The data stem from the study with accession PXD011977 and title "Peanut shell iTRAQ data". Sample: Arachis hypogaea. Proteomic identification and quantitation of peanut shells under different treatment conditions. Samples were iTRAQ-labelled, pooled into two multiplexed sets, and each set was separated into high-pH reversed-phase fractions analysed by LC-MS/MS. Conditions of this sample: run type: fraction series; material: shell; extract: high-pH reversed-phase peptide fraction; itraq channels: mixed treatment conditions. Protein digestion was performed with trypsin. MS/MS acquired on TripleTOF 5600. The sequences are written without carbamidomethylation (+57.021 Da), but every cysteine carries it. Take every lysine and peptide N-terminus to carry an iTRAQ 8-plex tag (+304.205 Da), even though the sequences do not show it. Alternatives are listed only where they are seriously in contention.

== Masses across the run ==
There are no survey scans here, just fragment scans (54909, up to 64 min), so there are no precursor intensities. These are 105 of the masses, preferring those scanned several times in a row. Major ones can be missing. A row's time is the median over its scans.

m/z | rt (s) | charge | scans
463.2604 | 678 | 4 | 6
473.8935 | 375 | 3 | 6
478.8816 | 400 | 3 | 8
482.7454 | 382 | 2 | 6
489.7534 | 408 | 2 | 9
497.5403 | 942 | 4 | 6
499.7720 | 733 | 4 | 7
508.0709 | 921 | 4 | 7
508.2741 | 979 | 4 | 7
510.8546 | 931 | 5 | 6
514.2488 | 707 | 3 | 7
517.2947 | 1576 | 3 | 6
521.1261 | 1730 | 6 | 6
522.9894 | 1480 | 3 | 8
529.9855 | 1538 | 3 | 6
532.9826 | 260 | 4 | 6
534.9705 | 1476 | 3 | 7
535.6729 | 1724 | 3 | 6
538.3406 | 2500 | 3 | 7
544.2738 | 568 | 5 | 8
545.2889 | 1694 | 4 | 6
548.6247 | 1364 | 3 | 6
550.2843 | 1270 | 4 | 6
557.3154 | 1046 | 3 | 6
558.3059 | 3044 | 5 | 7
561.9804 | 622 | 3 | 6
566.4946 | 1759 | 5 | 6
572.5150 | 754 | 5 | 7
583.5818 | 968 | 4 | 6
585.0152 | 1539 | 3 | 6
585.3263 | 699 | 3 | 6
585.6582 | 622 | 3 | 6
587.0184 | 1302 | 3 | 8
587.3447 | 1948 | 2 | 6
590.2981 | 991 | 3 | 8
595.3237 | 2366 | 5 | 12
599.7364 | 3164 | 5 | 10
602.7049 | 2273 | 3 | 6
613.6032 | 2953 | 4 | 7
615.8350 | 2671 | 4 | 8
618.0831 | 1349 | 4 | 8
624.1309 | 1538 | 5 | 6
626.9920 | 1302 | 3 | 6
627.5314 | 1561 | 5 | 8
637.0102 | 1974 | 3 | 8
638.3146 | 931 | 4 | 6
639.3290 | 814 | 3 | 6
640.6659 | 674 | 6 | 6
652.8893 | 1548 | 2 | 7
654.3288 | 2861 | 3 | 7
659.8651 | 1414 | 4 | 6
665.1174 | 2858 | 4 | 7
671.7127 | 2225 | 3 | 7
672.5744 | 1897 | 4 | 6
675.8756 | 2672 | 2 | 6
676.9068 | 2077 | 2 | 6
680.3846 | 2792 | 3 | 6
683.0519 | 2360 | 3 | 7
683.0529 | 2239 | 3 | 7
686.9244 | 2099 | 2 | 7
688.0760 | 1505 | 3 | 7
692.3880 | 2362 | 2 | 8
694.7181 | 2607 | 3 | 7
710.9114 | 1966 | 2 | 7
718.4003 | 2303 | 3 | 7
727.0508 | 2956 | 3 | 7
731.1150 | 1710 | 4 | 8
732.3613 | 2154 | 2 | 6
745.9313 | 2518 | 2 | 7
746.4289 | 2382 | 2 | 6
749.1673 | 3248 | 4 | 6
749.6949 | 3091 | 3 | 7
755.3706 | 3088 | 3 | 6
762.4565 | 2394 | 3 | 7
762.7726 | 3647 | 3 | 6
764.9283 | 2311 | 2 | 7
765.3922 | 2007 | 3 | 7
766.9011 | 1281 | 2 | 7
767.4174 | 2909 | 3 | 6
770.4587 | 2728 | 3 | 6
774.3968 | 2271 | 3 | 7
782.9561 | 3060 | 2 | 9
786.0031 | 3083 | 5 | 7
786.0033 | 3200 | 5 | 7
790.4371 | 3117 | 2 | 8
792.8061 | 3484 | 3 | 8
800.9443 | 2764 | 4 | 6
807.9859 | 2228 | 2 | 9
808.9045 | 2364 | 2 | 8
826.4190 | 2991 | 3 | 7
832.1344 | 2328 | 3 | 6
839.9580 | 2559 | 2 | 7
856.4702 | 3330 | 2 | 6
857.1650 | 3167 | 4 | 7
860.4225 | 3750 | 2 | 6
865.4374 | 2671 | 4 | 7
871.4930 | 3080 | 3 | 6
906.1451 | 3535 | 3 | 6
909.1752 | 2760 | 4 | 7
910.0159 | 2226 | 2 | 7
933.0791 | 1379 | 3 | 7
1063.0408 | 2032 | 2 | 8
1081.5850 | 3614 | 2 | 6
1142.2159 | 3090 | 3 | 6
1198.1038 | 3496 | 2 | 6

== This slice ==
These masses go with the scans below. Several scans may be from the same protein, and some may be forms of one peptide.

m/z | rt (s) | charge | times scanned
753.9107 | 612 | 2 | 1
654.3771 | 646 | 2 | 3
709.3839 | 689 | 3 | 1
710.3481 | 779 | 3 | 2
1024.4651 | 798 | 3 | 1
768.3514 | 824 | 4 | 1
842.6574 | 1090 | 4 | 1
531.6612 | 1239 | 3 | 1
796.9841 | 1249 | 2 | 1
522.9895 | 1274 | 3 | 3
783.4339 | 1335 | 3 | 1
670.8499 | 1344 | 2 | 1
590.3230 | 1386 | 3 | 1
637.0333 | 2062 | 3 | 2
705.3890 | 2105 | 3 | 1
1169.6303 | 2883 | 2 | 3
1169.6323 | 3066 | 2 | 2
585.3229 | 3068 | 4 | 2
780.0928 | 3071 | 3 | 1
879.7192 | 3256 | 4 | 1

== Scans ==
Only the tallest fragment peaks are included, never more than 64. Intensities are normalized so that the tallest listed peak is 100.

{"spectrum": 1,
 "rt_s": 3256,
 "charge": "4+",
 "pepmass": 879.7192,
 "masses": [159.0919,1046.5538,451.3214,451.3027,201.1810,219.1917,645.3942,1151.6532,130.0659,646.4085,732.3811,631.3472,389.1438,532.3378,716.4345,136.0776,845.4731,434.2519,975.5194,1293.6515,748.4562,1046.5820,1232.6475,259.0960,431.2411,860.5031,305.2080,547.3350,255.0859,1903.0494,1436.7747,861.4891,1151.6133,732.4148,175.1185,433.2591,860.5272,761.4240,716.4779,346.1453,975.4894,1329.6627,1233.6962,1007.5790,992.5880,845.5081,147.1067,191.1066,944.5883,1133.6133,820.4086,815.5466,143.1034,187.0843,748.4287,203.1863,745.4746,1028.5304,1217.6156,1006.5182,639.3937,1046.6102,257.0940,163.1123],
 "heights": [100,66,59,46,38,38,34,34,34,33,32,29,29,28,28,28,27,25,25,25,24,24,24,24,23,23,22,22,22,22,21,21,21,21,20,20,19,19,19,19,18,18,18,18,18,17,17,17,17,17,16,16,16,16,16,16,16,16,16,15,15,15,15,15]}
Best candidate: TLGGGAVFSGWVPFNSSSSIIGQITPEAK
Confidence: 0.90
Competing matches: none found
Identified fragments: 159.09: imm(W), 451.32: y1, 748.46: y4, 860.50: b7, 861.49: y14++, 944.59: y6-H2O, 1007.58: b8, 1133.61: b10-H2O, 1151.65: b10, 1436.77: b12

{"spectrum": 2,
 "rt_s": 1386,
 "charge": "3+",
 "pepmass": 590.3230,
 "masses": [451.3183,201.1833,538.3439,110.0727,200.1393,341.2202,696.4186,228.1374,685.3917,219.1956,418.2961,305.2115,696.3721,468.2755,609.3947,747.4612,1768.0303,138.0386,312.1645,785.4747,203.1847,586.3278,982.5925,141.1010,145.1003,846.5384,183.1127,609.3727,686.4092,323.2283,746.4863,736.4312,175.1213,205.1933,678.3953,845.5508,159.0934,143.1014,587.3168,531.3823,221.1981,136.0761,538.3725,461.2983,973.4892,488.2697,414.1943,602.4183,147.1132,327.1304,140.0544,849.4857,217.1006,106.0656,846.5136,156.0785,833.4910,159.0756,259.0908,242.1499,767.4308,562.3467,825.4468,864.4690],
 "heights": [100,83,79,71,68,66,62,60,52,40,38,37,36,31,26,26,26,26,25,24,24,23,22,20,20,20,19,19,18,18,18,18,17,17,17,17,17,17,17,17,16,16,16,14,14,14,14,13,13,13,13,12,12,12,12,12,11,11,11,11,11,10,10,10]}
Best candidate: YLM(+15.99)FGDISAK
Confidence: 0.85
Competing matches: another sequence or form, probability 0.15
Identified fragments: 136.08: imm(Y), 305.21: intact tag, 451.32: y1, 468.28: b1, 609.39: y3

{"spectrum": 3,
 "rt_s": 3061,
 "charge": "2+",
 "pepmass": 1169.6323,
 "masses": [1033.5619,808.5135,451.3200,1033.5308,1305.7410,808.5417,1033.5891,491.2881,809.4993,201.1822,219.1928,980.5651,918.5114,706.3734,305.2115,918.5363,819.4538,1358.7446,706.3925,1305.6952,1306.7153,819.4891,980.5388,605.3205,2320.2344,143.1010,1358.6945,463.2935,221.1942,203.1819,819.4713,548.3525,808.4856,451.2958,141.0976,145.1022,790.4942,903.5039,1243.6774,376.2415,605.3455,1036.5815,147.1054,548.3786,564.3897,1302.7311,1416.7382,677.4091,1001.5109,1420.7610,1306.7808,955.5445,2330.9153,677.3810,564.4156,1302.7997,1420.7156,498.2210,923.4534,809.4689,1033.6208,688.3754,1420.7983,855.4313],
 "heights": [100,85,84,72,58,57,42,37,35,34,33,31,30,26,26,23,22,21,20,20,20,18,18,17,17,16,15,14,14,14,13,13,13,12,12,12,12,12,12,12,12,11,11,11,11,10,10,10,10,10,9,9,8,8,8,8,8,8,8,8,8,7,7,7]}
Best candidate: WNTIVDPLN(+0.98)GDPFIK
Confidence: 0.98
Competing matches: none found
Identified fragments: 305.21: intact tag, 451.32: y1, 463.29: a1, 491.29: b1, 498.22: int. PLN(+0.98)GD, 605.35: b2, 688.38: b3-H2O, 706.37: b3, 808.51: y4, 819.47: b4, 918.54: b5, 980.57: y6, 1033.56: b6, 1243.68: b8, 1305.74: y9, 1358.74: b9, 1420.76: y10

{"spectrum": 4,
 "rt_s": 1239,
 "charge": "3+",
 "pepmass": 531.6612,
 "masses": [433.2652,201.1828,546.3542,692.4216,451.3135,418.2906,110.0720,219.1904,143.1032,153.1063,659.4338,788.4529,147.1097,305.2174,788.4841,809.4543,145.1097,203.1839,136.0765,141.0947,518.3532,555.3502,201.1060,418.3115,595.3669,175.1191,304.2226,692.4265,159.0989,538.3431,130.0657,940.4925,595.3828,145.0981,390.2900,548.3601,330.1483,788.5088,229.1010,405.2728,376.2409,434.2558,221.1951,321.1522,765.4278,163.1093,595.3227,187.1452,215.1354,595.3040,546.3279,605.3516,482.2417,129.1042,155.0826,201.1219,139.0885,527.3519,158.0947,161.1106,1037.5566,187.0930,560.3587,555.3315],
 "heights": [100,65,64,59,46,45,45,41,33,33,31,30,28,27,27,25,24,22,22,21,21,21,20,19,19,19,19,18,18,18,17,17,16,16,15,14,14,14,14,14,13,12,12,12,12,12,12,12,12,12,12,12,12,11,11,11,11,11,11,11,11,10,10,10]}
Best candidate: QLLEIPGSK
Confidence: 0.99
Competing matches: none found
Identified fragments: 405.27: a1, 433.27: b1, 451.31: y1, 518.35: a2, 538.34: y2, 546.35: b2, 595.37: y3, 659.43: b3, 692.43: y4, 788.48: b4

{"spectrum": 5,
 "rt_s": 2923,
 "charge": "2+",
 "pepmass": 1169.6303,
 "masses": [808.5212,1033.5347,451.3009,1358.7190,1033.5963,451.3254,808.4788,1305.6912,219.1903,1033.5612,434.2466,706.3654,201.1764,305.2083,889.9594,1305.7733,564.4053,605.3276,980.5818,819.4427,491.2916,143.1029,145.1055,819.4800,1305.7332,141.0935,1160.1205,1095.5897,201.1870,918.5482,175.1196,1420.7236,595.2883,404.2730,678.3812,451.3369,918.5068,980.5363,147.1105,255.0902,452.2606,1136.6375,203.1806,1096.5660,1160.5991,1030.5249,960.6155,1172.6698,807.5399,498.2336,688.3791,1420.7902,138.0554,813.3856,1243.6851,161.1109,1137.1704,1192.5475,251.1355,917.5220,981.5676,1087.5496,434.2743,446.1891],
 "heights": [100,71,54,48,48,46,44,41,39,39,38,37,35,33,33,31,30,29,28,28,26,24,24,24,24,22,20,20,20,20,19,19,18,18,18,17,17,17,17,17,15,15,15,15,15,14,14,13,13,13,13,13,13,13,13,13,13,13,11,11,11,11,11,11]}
The same precursor as scan 3, but 2 min earlier. The peaks in common include that scan's b6, b8, b9, y1, y4, y6, y9 and y10.
Best candidate: WNTIVDPLN(+0.98)GDPFIK
Confidence: 0.95
Competing matches: none found
Identified fragments: 451.33: y1, 491.29: b1, 564.41: y2, 605.33: b2, 678.38: a3, 688.38: b3-H2O, 808.52: y4, 819.48: b4, 918.55: b5, 980.58: y6, 1033.56: b6, 1095.59: y7, 1243.69: b8, 1305.73: y9, 1358.72: b9, 1420.79: y10

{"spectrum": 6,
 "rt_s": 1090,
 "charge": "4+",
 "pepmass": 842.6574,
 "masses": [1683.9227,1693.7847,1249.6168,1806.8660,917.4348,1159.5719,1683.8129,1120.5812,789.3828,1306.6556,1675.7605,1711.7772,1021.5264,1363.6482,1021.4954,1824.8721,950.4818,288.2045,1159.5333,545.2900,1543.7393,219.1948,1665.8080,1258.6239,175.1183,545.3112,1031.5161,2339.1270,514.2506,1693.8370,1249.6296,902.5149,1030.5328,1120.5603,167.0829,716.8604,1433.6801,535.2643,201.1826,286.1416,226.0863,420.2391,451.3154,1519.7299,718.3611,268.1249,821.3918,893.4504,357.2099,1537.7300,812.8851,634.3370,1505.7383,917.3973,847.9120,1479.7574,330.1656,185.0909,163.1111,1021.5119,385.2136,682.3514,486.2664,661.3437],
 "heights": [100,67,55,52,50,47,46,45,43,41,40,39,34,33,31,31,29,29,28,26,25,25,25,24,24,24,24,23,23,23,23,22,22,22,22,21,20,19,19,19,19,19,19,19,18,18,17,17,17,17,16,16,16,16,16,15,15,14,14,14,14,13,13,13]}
Best candidate: RSESEGAVEGGSSSSIPSTVEIQEDQELR
Confidence: 0.99
Competing matches: none found
Identified fragments: 167.08: int. PS-H2O, 175.12: y1, 185.09: int. PS, 286.14: int. VEG, 288.20: y2, 330.17: int. TVE, 514.25: int. PSTVE, 545.31: y4, 682.35: b11++, 716.86: b12-H2O++, 789.38: y6, 812.89: b14++, 893.45: b5, 917.43: y7, 950.48: b6, 1021.53: b7, 1030.53: y8, 1031.52: y19++, 1120.58: b8, 1159.57: y9, 1249.63: b9, 1258.62: y10, 1306.66: b10, 1433.68: b12-NH3, 1519.73: b13-H2O, 1537.73: b13, 1543.74: y13, 1683.81: a15, 1693.78: b15-H2O, 1711.78: b15, 1806.87: b16-H2O, 1824.87: b16

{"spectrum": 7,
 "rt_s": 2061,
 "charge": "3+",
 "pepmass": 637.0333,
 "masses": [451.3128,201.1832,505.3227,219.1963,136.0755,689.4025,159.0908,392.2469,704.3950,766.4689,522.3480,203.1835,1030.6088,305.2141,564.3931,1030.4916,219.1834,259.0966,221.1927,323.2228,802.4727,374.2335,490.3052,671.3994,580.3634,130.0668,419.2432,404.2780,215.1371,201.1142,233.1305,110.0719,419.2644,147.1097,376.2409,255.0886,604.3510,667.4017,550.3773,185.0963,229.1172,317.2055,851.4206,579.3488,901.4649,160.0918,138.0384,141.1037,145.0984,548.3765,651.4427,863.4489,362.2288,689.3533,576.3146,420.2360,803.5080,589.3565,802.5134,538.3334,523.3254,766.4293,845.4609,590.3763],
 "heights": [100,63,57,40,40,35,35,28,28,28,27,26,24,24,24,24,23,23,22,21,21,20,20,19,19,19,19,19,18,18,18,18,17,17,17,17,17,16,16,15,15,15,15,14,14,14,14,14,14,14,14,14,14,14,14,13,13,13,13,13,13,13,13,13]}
Best candidate: unknown

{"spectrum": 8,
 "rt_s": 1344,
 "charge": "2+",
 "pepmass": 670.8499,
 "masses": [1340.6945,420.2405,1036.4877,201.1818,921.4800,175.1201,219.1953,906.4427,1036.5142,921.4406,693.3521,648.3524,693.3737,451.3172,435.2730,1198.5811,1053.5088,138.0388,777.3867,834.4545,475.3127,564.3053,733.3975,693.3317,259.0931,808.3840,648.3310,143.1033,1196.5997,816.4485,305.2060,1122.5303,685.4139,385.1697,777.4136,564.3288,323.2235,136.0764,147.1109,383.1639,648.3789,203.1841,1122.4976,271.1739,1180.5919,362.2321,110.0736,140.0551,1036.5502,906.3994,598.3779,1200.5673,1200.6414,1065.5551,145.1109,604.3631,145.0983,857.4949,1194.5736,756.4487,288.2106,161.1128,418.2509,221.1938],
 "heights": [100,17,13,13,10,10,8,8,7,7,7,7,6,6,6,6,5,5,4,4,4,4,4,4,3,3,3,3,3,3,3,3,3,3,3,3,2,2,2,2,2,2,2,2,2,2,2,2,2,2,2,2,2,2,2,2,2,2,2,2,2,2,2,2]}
Best candidate: DLDEEFLR
Confidence: 0.99
Competing matches: none found
Identified fragments: 175.12: y1, 271.17: y2-NH3, 418.25: y3-NH3, 420.24: b1, 435.27: y3, 564.31: y4, 648.35: b3, 693.35: y5, 777.39: b4, 808.38: y6, 906.44: b5, 921.48: y7, 1053.51: b6

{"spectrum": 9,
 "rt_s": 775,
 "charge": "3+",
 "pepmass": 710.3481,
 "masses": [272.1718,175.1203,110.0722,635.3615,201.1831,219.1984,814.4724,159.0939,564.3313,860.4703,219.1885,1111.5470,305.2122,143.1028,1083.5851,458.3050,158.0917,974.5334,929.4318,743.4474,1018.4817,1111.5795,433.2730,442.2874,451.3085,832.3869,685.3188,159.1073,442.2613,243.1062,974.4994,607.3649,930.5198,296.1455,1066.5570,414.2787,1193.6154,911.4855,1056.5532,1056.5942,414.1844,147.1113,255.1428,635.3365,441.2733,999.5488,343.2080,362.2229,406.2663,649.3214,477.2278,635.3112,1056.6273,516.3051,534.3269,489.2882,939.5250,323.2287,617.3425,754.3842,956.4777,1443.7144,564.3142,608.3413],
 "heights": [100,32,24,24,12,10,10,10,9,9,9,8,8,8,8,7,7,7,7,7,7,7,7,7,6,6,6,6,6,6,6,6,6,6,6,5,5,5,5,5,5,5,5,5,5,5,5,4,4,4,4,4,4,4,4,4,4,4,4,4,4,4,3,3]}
Best candidate: TTGAPQNHWFGPSGDPR
Confidence: 0.99
Competing matches: none found
Identified fragments: 110.07: imm(H), 158.09: y1-NH3, 159.09: imm(W), 175.12: y1, 255.14: y2-NH3, 272.17: y2, 305.21: intact tag, 406.27: b1, 489.29: b2-H2O, 564.33: b3, 635.36: b4, 649.32: b9++, 685.32: y7, 832.39: y8, 860.47: b6, 929.43: b15++, 974.53: b7, 1018.48: y9, 1083.59: a8, 1111.58: b8

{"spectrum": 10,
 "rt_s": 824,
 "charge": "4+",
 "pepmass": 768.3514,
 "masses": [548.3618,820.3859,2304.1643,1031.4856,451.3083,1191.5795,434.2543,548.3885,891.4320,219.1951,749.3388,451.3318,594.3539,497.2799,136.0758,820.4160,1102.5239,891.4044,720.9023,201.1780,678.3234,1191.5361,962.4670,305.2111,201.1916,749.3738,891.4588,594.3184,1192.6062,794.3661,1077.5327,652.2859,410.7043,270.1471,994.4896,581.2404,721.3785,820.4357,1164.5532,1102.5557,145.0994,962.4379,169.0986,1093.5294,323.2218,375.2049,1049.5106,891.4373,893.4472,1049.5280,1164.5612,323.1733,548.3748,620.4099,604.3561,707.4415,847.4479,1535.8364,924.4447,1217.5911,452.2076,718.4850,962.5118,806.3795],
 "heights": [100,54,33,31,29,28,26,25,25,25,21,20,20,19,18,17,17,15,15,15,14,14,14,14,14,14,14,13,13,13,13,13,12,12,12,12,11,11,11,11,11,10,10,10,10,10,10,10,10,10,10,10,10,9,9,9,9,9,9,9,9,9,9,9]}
Best candidate: EIGNETEYN(+0.98)GNGSSYGVASNQPPPQR
Confidence: 0.30
Competing matches: EIGNETEYNGN(+0.98)GSSYGVASNQPPPQR, probability 0.20; EIGNETEYNGNGSSYGVASN(+0.98)QPPPQR, probability 0.05; another sequence or form, probability 0.45
Identified fragments (first sequence): 136.08: imm(Y), 305.21: intact tag, 434.25: b1, 497.28: y4, 604.36: b3, 847.45: b5, 994.49: y9, 1077.53: b7

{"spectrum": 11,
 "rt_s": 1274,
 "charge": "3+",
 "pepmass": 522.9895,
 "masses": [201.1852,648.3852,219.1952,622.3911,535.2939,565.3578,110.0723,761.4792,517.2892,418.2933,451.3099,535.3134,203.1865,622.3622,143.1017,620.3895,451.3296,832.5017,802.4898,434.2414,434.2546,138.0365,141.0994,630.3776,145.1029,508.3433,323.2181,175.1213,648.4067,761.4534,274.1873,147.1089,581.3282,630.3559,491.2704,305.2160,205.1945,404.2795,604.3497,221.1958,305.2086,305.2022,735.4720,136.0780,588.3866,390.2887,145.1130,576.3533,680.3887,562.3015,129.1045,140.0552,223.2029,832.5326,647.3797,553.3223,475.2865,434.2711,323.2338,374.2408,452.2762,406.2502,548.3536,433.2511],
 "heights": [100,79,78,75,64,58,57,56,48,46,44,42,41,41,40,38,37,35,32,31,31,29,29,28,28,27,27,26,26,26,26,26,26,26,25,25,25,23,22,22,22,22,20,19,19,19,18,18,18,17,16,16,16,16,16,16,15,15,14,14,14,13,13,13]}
Best candidate: ETILALGGGK
Confidence: 0.99
Competing matches: none found
Identified fragments: 434.25: b1, 451.31: y1, 508.34: y2, 517.29: b2-H2O, 535.29: b2, 565.36: y3, 620.39: a3, 622.39: y4, 630.38: b3-H2O, 648.39: b3, 735.47: y5, 761.48: b4, 832.50: b5

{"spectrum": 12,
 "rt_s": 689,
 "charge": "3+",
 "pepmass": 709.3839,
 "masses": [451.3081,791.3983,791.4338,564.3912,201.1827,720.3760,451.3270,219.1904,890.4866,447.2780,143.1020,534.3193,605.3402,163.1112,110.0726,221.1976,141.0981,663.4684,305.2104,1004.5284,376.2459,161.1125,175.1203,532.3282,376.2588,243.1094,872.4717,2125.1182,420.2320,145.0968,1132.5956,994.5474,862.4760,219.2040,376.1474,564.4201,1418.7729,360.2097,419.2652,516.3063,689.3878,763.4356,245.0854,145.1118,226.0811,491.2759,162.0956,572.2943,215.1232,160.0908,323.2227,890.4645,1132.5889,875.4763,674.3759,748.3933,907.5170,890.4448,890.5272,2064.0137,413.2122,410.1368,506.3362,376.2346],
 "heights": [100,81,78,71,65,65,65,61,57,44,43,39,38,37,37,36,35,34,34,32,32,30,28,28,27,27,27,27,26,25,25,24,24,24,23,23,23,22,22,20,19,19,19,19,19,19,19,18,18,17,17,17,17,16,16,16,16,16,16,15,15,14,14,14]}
Best candidate: AASAN(+0.98)AVNQSDEVLK
Confidence: 0.98
Competing matches: none found
Identified fragments: 305.21: intact tag, 376.25: b1, 413.21: int. AVNQ, 447.28: b2, 451.33: y1, 516.31: b3-H2O, 534.32: b3, 564.39: y2, 663.47: y3, 720.38: b5, 791.43: b6, 872.47: b7-H2O, 890.49: b7, 890.53: y5-NH3, 1004.53: b8, 1132.59: b9

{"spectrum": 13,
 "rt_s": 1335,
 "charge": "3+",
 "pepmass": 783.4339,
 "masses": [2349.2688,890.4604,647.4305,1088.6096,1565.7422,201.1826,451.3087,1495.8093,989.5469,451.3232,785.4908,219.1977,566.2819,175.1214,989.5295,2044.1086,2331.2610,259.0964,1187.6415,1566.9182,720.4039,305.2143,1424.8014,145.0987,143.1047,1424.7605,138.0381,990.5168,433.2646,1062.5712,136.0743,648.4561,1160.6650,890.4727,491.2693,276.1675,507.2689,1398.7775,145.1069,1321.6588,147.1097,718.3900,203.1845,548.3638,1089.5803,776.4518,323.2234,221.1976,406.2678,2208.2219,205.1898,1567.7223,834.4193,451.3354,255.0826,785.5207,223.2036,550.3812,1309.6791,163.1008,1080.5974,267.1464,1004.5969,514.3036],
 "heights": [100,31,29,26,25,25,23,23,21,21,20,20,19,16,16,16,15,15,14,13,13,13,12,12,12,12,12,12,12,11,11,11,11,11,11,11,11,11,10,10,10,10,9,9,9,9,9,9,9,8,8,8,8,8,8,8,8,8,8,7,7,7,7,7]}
Best candidate: TCPLNVVVVGGN(+0.98)GQPVK selected as M+1
Confidence: 0.45
Competing matches: TCPLNVVVVGGN(+0.98)GQ(+0.98)PVK, probability 0.40; another sequence or form, probability 0.15
Identified fragments (first sequence): 305.21: intact tag, 406.27: b1, 451.32: y1, 550.38: y2, 566.28: b2, 647.43: y3, 890.47: b5, 989.55: b6, 1088.61: b7, 1160.67: y9

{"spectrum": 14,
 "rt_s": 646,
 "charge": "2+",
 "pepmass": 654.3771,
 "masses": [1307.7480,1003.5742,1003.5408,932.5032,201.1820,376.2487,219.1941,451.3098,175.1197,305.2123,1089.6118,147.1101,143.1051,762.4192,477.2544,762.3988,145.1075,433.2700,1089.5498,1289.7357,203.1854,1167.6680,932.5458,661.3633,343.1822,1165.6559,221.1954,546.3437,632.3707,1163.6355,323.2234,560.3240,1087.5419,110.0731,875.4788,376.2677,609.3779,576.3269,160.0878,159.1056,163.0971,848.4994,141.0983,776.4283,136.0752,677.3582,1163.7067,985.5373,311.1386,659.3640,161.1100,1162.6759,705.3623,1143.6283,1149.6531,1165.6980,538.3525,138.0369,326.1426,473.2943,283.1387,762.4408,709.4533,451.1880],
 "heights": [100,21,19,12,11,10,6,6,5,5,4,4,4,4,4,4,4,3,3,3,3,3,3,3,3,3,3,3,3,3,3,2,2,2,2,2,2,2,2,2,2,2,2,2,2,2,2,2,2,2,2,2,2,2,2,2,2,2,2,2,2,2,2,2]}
Best candidate: AGITTSLNAR
Confidence: 0.90
Competing matches: none found
Identified fragments: 175.12: y1, 305.21: intact tag, 376.25: b1, 433.27: b2, 560.32: y5, 661.36: y6, 762.42: y7, 875.48: y8, 932.50: y9

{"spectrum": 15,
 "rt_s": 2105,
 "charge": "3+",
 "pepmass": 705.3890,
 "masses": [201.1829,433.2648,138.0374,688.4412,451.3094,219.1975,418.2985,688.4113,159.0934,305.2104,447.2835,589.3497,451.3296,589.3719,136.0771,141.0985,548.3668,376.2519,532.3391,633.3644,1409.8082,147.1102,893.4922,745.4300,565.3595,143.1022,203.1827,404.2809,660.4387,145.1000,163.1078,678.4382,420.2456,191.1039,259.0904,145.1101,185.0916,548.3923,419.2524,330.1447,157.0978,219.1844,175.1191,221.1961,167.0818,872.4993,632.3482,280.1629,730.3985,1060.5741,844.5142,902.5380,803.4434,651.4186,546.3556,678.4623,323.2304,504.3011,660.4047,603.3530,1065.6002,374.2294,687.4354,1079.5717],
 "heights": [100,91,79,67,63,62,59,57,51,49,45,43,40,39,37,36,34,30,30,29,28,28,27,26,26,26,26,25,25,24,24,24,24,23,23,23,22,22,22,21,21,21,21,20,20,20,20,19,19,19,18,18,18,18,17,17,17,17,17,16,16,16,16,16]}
Best candidate: LQEQVMEGFPSIK
Confidence: 0.70
Competing matches: another sequence or form, probability 0.30
Identified fragments: 305.21: intact tag, 418.30: b1, 451.31: y1, 546.36: b2, 803.44: b4, 902.54: b5

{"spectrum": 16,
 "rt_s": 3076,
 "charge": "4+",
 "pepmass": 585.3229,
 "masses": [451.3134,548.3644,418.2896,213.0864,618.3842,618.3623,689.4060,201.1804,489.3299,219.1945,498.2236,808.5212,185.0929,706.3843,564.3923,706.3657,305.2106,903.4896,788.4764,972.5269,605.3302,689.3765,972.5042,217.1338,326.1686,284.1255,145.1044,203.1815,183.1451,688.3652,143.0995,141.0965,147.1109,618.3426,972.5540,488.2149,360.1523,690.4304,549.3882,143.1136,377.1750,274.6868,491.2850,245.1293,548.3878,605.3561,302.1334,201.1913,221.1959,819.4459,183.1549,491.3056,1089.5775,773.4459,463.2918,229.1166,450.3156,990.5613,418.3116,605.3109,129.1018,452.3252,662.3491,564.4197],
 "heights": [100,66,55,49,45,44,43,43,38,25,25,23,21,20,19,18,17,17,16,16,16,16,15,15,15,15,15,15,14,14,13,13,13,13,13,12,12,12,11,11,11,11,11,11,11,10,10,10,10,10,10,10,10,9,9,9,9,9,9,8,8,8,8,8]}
Same neutral mass as scan 3, in a different charge state and at about the same time. Recurring here: scan 3's b1, b3, y1 and y4.
Best candidate: WNTIVDPLN(+0.98)GDPFIK
Confidence: 0.60
Competing matches: WNTIVDPLNGDPFIK selected as M+1, probability 0.15; another sequence or form, probability 0.25
Identified fragments (first sequence): 305.21: intact tag, 451.31: y1, 463.29: a1, 491.29: b1, 564.39: y2, 605.33: b2, 688.37: b3-H2O, 706.38: b3, 808.52: y4, 819.45: b4

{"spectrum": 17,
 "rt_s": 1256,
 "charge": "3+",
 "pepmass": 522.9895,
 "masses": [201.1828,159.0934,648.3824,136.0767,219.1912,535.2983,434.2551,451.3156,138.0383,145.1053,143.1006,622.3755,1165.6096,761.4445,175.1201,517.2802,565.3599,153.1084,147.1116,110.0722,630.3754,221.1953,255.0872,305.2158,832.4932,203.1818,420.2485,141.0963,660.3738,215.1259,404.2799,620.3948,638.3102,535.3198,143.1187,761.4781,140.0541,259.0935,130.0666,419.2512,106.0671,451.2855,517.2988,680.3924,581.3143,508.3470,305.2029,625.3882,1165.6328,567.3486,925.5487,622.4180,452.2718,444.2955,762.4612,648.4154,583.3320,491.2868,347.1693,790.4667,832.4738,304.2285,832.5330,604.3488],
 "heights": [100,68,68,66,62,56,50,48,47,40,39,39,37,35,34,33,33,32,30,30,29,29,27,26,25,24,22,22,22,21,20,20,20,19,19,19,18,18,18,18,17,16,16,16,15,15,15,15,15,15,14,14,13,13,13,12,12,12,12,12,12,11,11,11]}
Same precursor as scan 11 and at about the same time. Recurring here: scan 11's b1, b2, b3, b4, b5, y1, y2 and y3.
Best candidate: ETILALGGGK
Confidence: 0.99
Competing matches: none found
Identified fragments: 434.26: b1, 451.32: y1, 508.35: y2, 517.30: b2-H2O, 535.30: b2, 565.36: y3, 620.39: a3, 622.38: y4, 630.38: b3-H2O, 648.38: b3, 761.48: b4, 832.49: b5

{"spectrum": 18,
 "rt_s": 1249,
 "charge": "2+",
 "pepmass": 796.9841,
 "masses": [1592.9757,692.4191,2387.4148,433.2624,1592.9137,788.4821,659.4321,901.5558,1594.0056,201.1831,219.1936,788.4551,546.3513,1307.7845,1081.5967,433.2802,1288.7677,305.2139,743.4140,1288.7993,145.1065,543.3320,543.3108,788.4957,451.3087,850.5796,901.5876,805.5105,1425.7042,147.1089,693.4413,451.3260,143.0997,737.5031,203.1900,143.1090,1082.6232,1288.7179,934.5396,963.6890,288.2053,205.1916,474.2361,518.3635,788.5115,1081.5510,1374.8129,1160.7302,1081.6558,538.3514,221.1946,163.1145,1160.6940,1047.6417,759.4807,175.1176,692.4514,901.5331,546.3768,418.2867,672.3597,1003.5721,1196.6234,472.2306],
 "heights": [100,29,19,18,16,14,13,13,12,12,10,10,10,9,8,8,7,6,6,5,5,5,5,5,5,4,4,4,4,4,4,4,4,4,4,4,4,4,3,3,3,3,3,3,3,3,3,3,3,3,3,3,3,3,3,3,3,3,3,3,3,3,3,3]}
Same neutral mass as scan 4, at another charge and at about the same time. Recurring here: that scan's b2, b3, b4, y2 and y4.
Best candidate: QLLEIPGSK
Confidence: 0.99
Competing matches: none found
Identified fragments: 305.21: intact tag, 451.33: y1, 518.36: a2, 538.35: y2, 546.35: b2, 659.43: b3, 692.42: y4, 788.48: b4, 805.51: y5, 901.56: b5, 934.54: y6, 1047.64: y7, 1160.73: y8, 1592.98: precursor

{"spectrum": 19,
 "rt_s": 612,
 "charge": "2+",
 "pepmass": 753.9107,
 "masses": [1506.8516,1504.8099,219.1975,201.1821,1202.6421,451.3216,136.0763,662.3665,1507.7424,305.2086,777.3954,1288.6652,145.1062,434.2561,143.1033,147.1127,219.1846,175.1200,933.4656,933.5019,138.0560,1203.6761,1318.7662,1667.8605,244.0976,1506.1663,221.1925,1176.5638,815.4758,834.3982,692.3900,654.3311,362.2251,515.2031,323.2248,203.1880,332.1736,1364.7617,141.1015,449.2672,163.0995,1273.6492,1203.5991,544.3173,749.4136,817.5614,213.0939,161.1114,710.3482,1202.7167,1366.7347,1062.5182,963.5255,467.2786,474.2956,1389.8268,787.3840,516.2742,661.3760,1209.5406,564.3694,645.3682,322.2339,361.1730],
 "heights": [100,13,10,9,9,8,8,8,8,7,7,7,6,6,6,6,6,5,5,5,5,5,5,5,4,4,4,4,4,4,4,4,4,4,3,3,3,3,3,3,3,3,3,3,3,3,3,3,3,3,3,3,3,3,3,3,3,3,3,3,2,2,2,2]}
Best candidate: GSSGVGLTAAVQR
Confidence: 0.90
Competing matches: none found
Identified fragments: 175.12: y1, 449.27: b2, 544.32: y5, 645.37: y6, 692.39: b5, 749.41: b6, 815.48: y8, 1506.85: precursor

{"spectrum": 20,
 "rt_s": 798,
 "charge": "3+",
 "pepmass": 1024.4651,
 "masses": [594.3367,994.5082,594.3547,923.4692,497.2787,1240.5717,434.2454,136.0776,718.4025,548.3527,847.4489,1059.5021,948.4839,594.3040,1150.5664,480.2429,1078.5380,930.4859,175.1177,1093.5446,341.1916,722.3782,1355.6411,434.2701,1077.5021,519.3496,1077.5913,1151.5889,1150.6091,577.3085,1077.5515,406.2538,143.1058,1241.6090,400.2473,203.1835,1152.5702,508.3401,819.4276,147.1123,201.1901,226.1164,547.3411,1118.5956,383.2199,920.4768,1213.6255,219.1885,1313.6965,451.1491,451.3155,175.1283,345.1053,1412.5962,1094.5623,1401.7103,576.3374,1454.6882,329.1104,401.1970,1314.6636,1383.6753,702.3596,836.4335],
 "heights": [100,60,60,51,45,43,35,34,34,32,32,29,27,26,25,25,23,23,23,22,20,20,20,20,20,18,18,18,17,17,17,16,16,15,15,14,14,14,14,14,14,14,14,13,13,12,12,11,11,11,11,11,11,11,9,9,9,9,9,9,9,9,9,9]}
Best candidate: EIGNETEYN(+0.98)GN(+0.98)GSSYGVASNQPPPQR
Confidence: 0.50
Competing matches: EIGNETEYN(+0.98)GNGSSYGVASNQPPPQR selected as M+1, probability 0.10; another sequence or form, probability 0.40
Identified fragments (first sequence): 136.08: imm(Y), 175.12: y1, 345.11: int. N(+0.98)GN(+0.98)G, 406.25: a1, 451.15: int. YN(+0.98)GN(+0.98), 497.28: y4, 519.35: a2, 547.34: b2, 577.31: y5-NH3, 594.34: y5, 718.40: b4, 836.43: y7, 847.45: b5, 923.47: y8, 930.49: b6-H2O, 948.48: b6, 994.51: y9, 1077.55: b7, 1150.61: y11, 1355.64: b9, 1383.68: y13-NH3

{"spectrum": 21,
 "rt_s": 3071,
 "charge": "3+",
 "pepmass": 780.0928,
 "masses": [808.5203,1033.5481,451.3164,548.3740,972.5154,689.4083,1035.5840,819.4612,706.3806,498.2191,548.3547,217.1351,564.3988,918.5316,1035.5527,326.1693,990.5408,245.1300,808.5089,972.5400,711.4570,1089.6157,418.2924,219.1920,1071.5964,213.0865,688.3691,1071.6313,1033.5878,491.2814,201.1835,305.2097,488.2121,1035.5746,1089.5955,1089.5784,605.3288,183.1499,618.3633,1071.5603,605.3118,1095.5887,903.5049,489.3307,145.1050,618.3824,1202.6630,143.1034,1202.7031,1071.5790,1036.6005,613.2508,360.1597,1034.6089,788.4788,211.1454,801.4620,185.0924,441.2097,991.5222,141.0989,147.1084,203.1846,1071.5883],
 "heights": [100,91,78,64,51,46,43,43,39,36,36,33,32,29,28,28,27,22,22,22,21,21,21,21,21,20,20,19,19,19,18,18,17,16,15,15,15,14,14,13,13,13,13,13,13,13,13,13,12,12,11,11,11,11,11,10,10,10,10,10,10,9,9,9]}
The same neutral mass as scan 3, at another charge and at about the same time. The peaks in common include that scan's b1, b3, b4, b5, b6, y1 and y4.
Best candidate: WNTIVDPLN(+0.98)GDPFIK
Confidence: 0.95
Competing matches: none found
Identified fragments: 305.21: intact tag, 326.17: int. DPL, 451.32: y1, 491.28: b1, 498.22: int. PLN(+0.98)GD, 564.40: y2, 605.33: b2, 688.37: b3-H2O, 706.38: b3, 711.46: y3, 801.46: b4-H2O, 808.52: y4, 819.46: b4, 918.53: b5, 1033.55: b6, 1095.59: y7

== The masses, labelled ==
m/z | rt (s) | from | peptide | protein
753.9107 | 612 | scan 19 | GSSGVGLTAAVQR | DNA replication licensing factor MCM7 (A0A445CMT0)
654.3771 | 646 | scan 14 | AGITTSLNAR | DNA replication licensing factor MCM7 (A0A445CMT0)
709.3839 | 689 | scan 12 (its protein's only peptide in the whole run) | AASAN(+0.98)AVNQSDEVLK | tRNA-binding domain-containing protein (A0A445B5W2) (rests on one peptide)
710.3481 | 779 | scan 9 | TTGAPQNHWFGPSGDPR | Aldehyde dehydrogenase domain-containing protein (A0A445B037)
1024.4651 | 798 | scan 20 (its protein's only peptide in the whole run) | EIGNETEYN(+0.98)GN(+0.98)GSSYGVASNQPPPQR (only a guess) | Peroxisomal membrane protein PEX14 (A0A445AUI3), if the peptide is right (rests on one peptide)
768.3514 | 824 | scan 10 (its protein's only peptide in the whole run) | EIGNETEYN(+0.98)GNGSSYGVASNQPPPQR (only a guess) | Peroxisomal membrane protein PEX14 (A0A445AUI3), if the peptide is right (rests on one peptide)
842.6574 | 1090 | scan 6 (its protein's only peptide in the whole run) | RSESEGAVEGGSSSSIPSTVEIQEDQELR | Peroxisomal membrane protein PEX14 (A0A445AUI3) (rests on one peptide)
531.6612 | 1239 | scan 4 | QLLEIPGSK | Aldehyde dehydrogenase domain-containing protein (A0A445B037)
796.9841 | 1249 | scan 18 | QLLEIPGSK | Aldehyde dehydrogenase domain-containing protein (A0A445B037)
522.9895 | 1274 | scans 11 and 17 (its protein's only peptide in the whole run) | ETILALGGGK | oligopeptidase A (A0A445DQ26) (rests on one peptide)
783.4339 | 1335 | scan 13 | TCPLNVVVVGGN(+0.98)GQPVK selected as M+1 (uncertain) | Miraculin (A0A444YYM6)
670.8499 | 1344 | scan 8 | DLDEEFLR | DNA replication licensing factor MCM7 (A0A445CMT0)
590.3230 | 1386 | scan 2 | YLM(+15.99)FGDISAK | Aldehyde dehydrogenase domain-containing protein (A0A445B037)
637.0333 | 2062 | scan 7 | unknown | -
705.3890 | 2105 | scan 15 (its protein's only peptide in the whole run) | LQEQVMEGFPSIK (uncertain) | Nucleoporin Nup133/Nup155-like N-terminal domain-containing protein (A0A445C2T7), if the peptide is right (rests on one peptide)
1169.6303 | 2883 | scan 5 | WNTIVDPLN(+0.98)GDPFIK | Aldehyde dehydrogenase domain-containing protein (A0A445B037)
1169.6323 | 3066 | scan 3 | WNTIVDPLN(+0.98)GDPFIK | Aldehyde dehydrogenase domain-containing protein (A0A445B037)
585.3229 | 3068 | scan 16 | WNTIVDPLN(+0.98)GDPFIK (uncertain) | Aldehyde dehydrogenase domain-containing protein (A0A445B037), if the peptide is right
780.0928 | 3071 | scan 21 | WNTIVDPLN(+0.98)GDPFIK | Aldehyde dehydrogenase domain-containing protein (A0A445B037)
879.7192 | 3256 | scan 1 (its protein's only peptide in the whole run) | TLGGGAVFSGWVPFNSSSSIIGQITPEAK | Phospholipase/carboxylesterase/thioesterase domain-containing protein (A0A445DJK1) (rests on one peptide)

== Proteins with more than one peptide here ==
- Scans 2, 3, 4, 5, 9, 18 and 21: 4 peptides of Aldehyde dehydrogenase domain-containing protein (Ahy_B01g056972, A0A445B037). These scans cover residues 64-78, 112-121, 385-393 and 499-515 of its 552 residues. Scan 16 may belong here too.
- Scans 8, 14 and 19: 3 peptides of DNA replication licensing factor MCM7 (Ahy_A06g027112, A0A445CMT0). These scans cover residues 651-658, 998-1010 and 1062-1071 of its 1312 residues.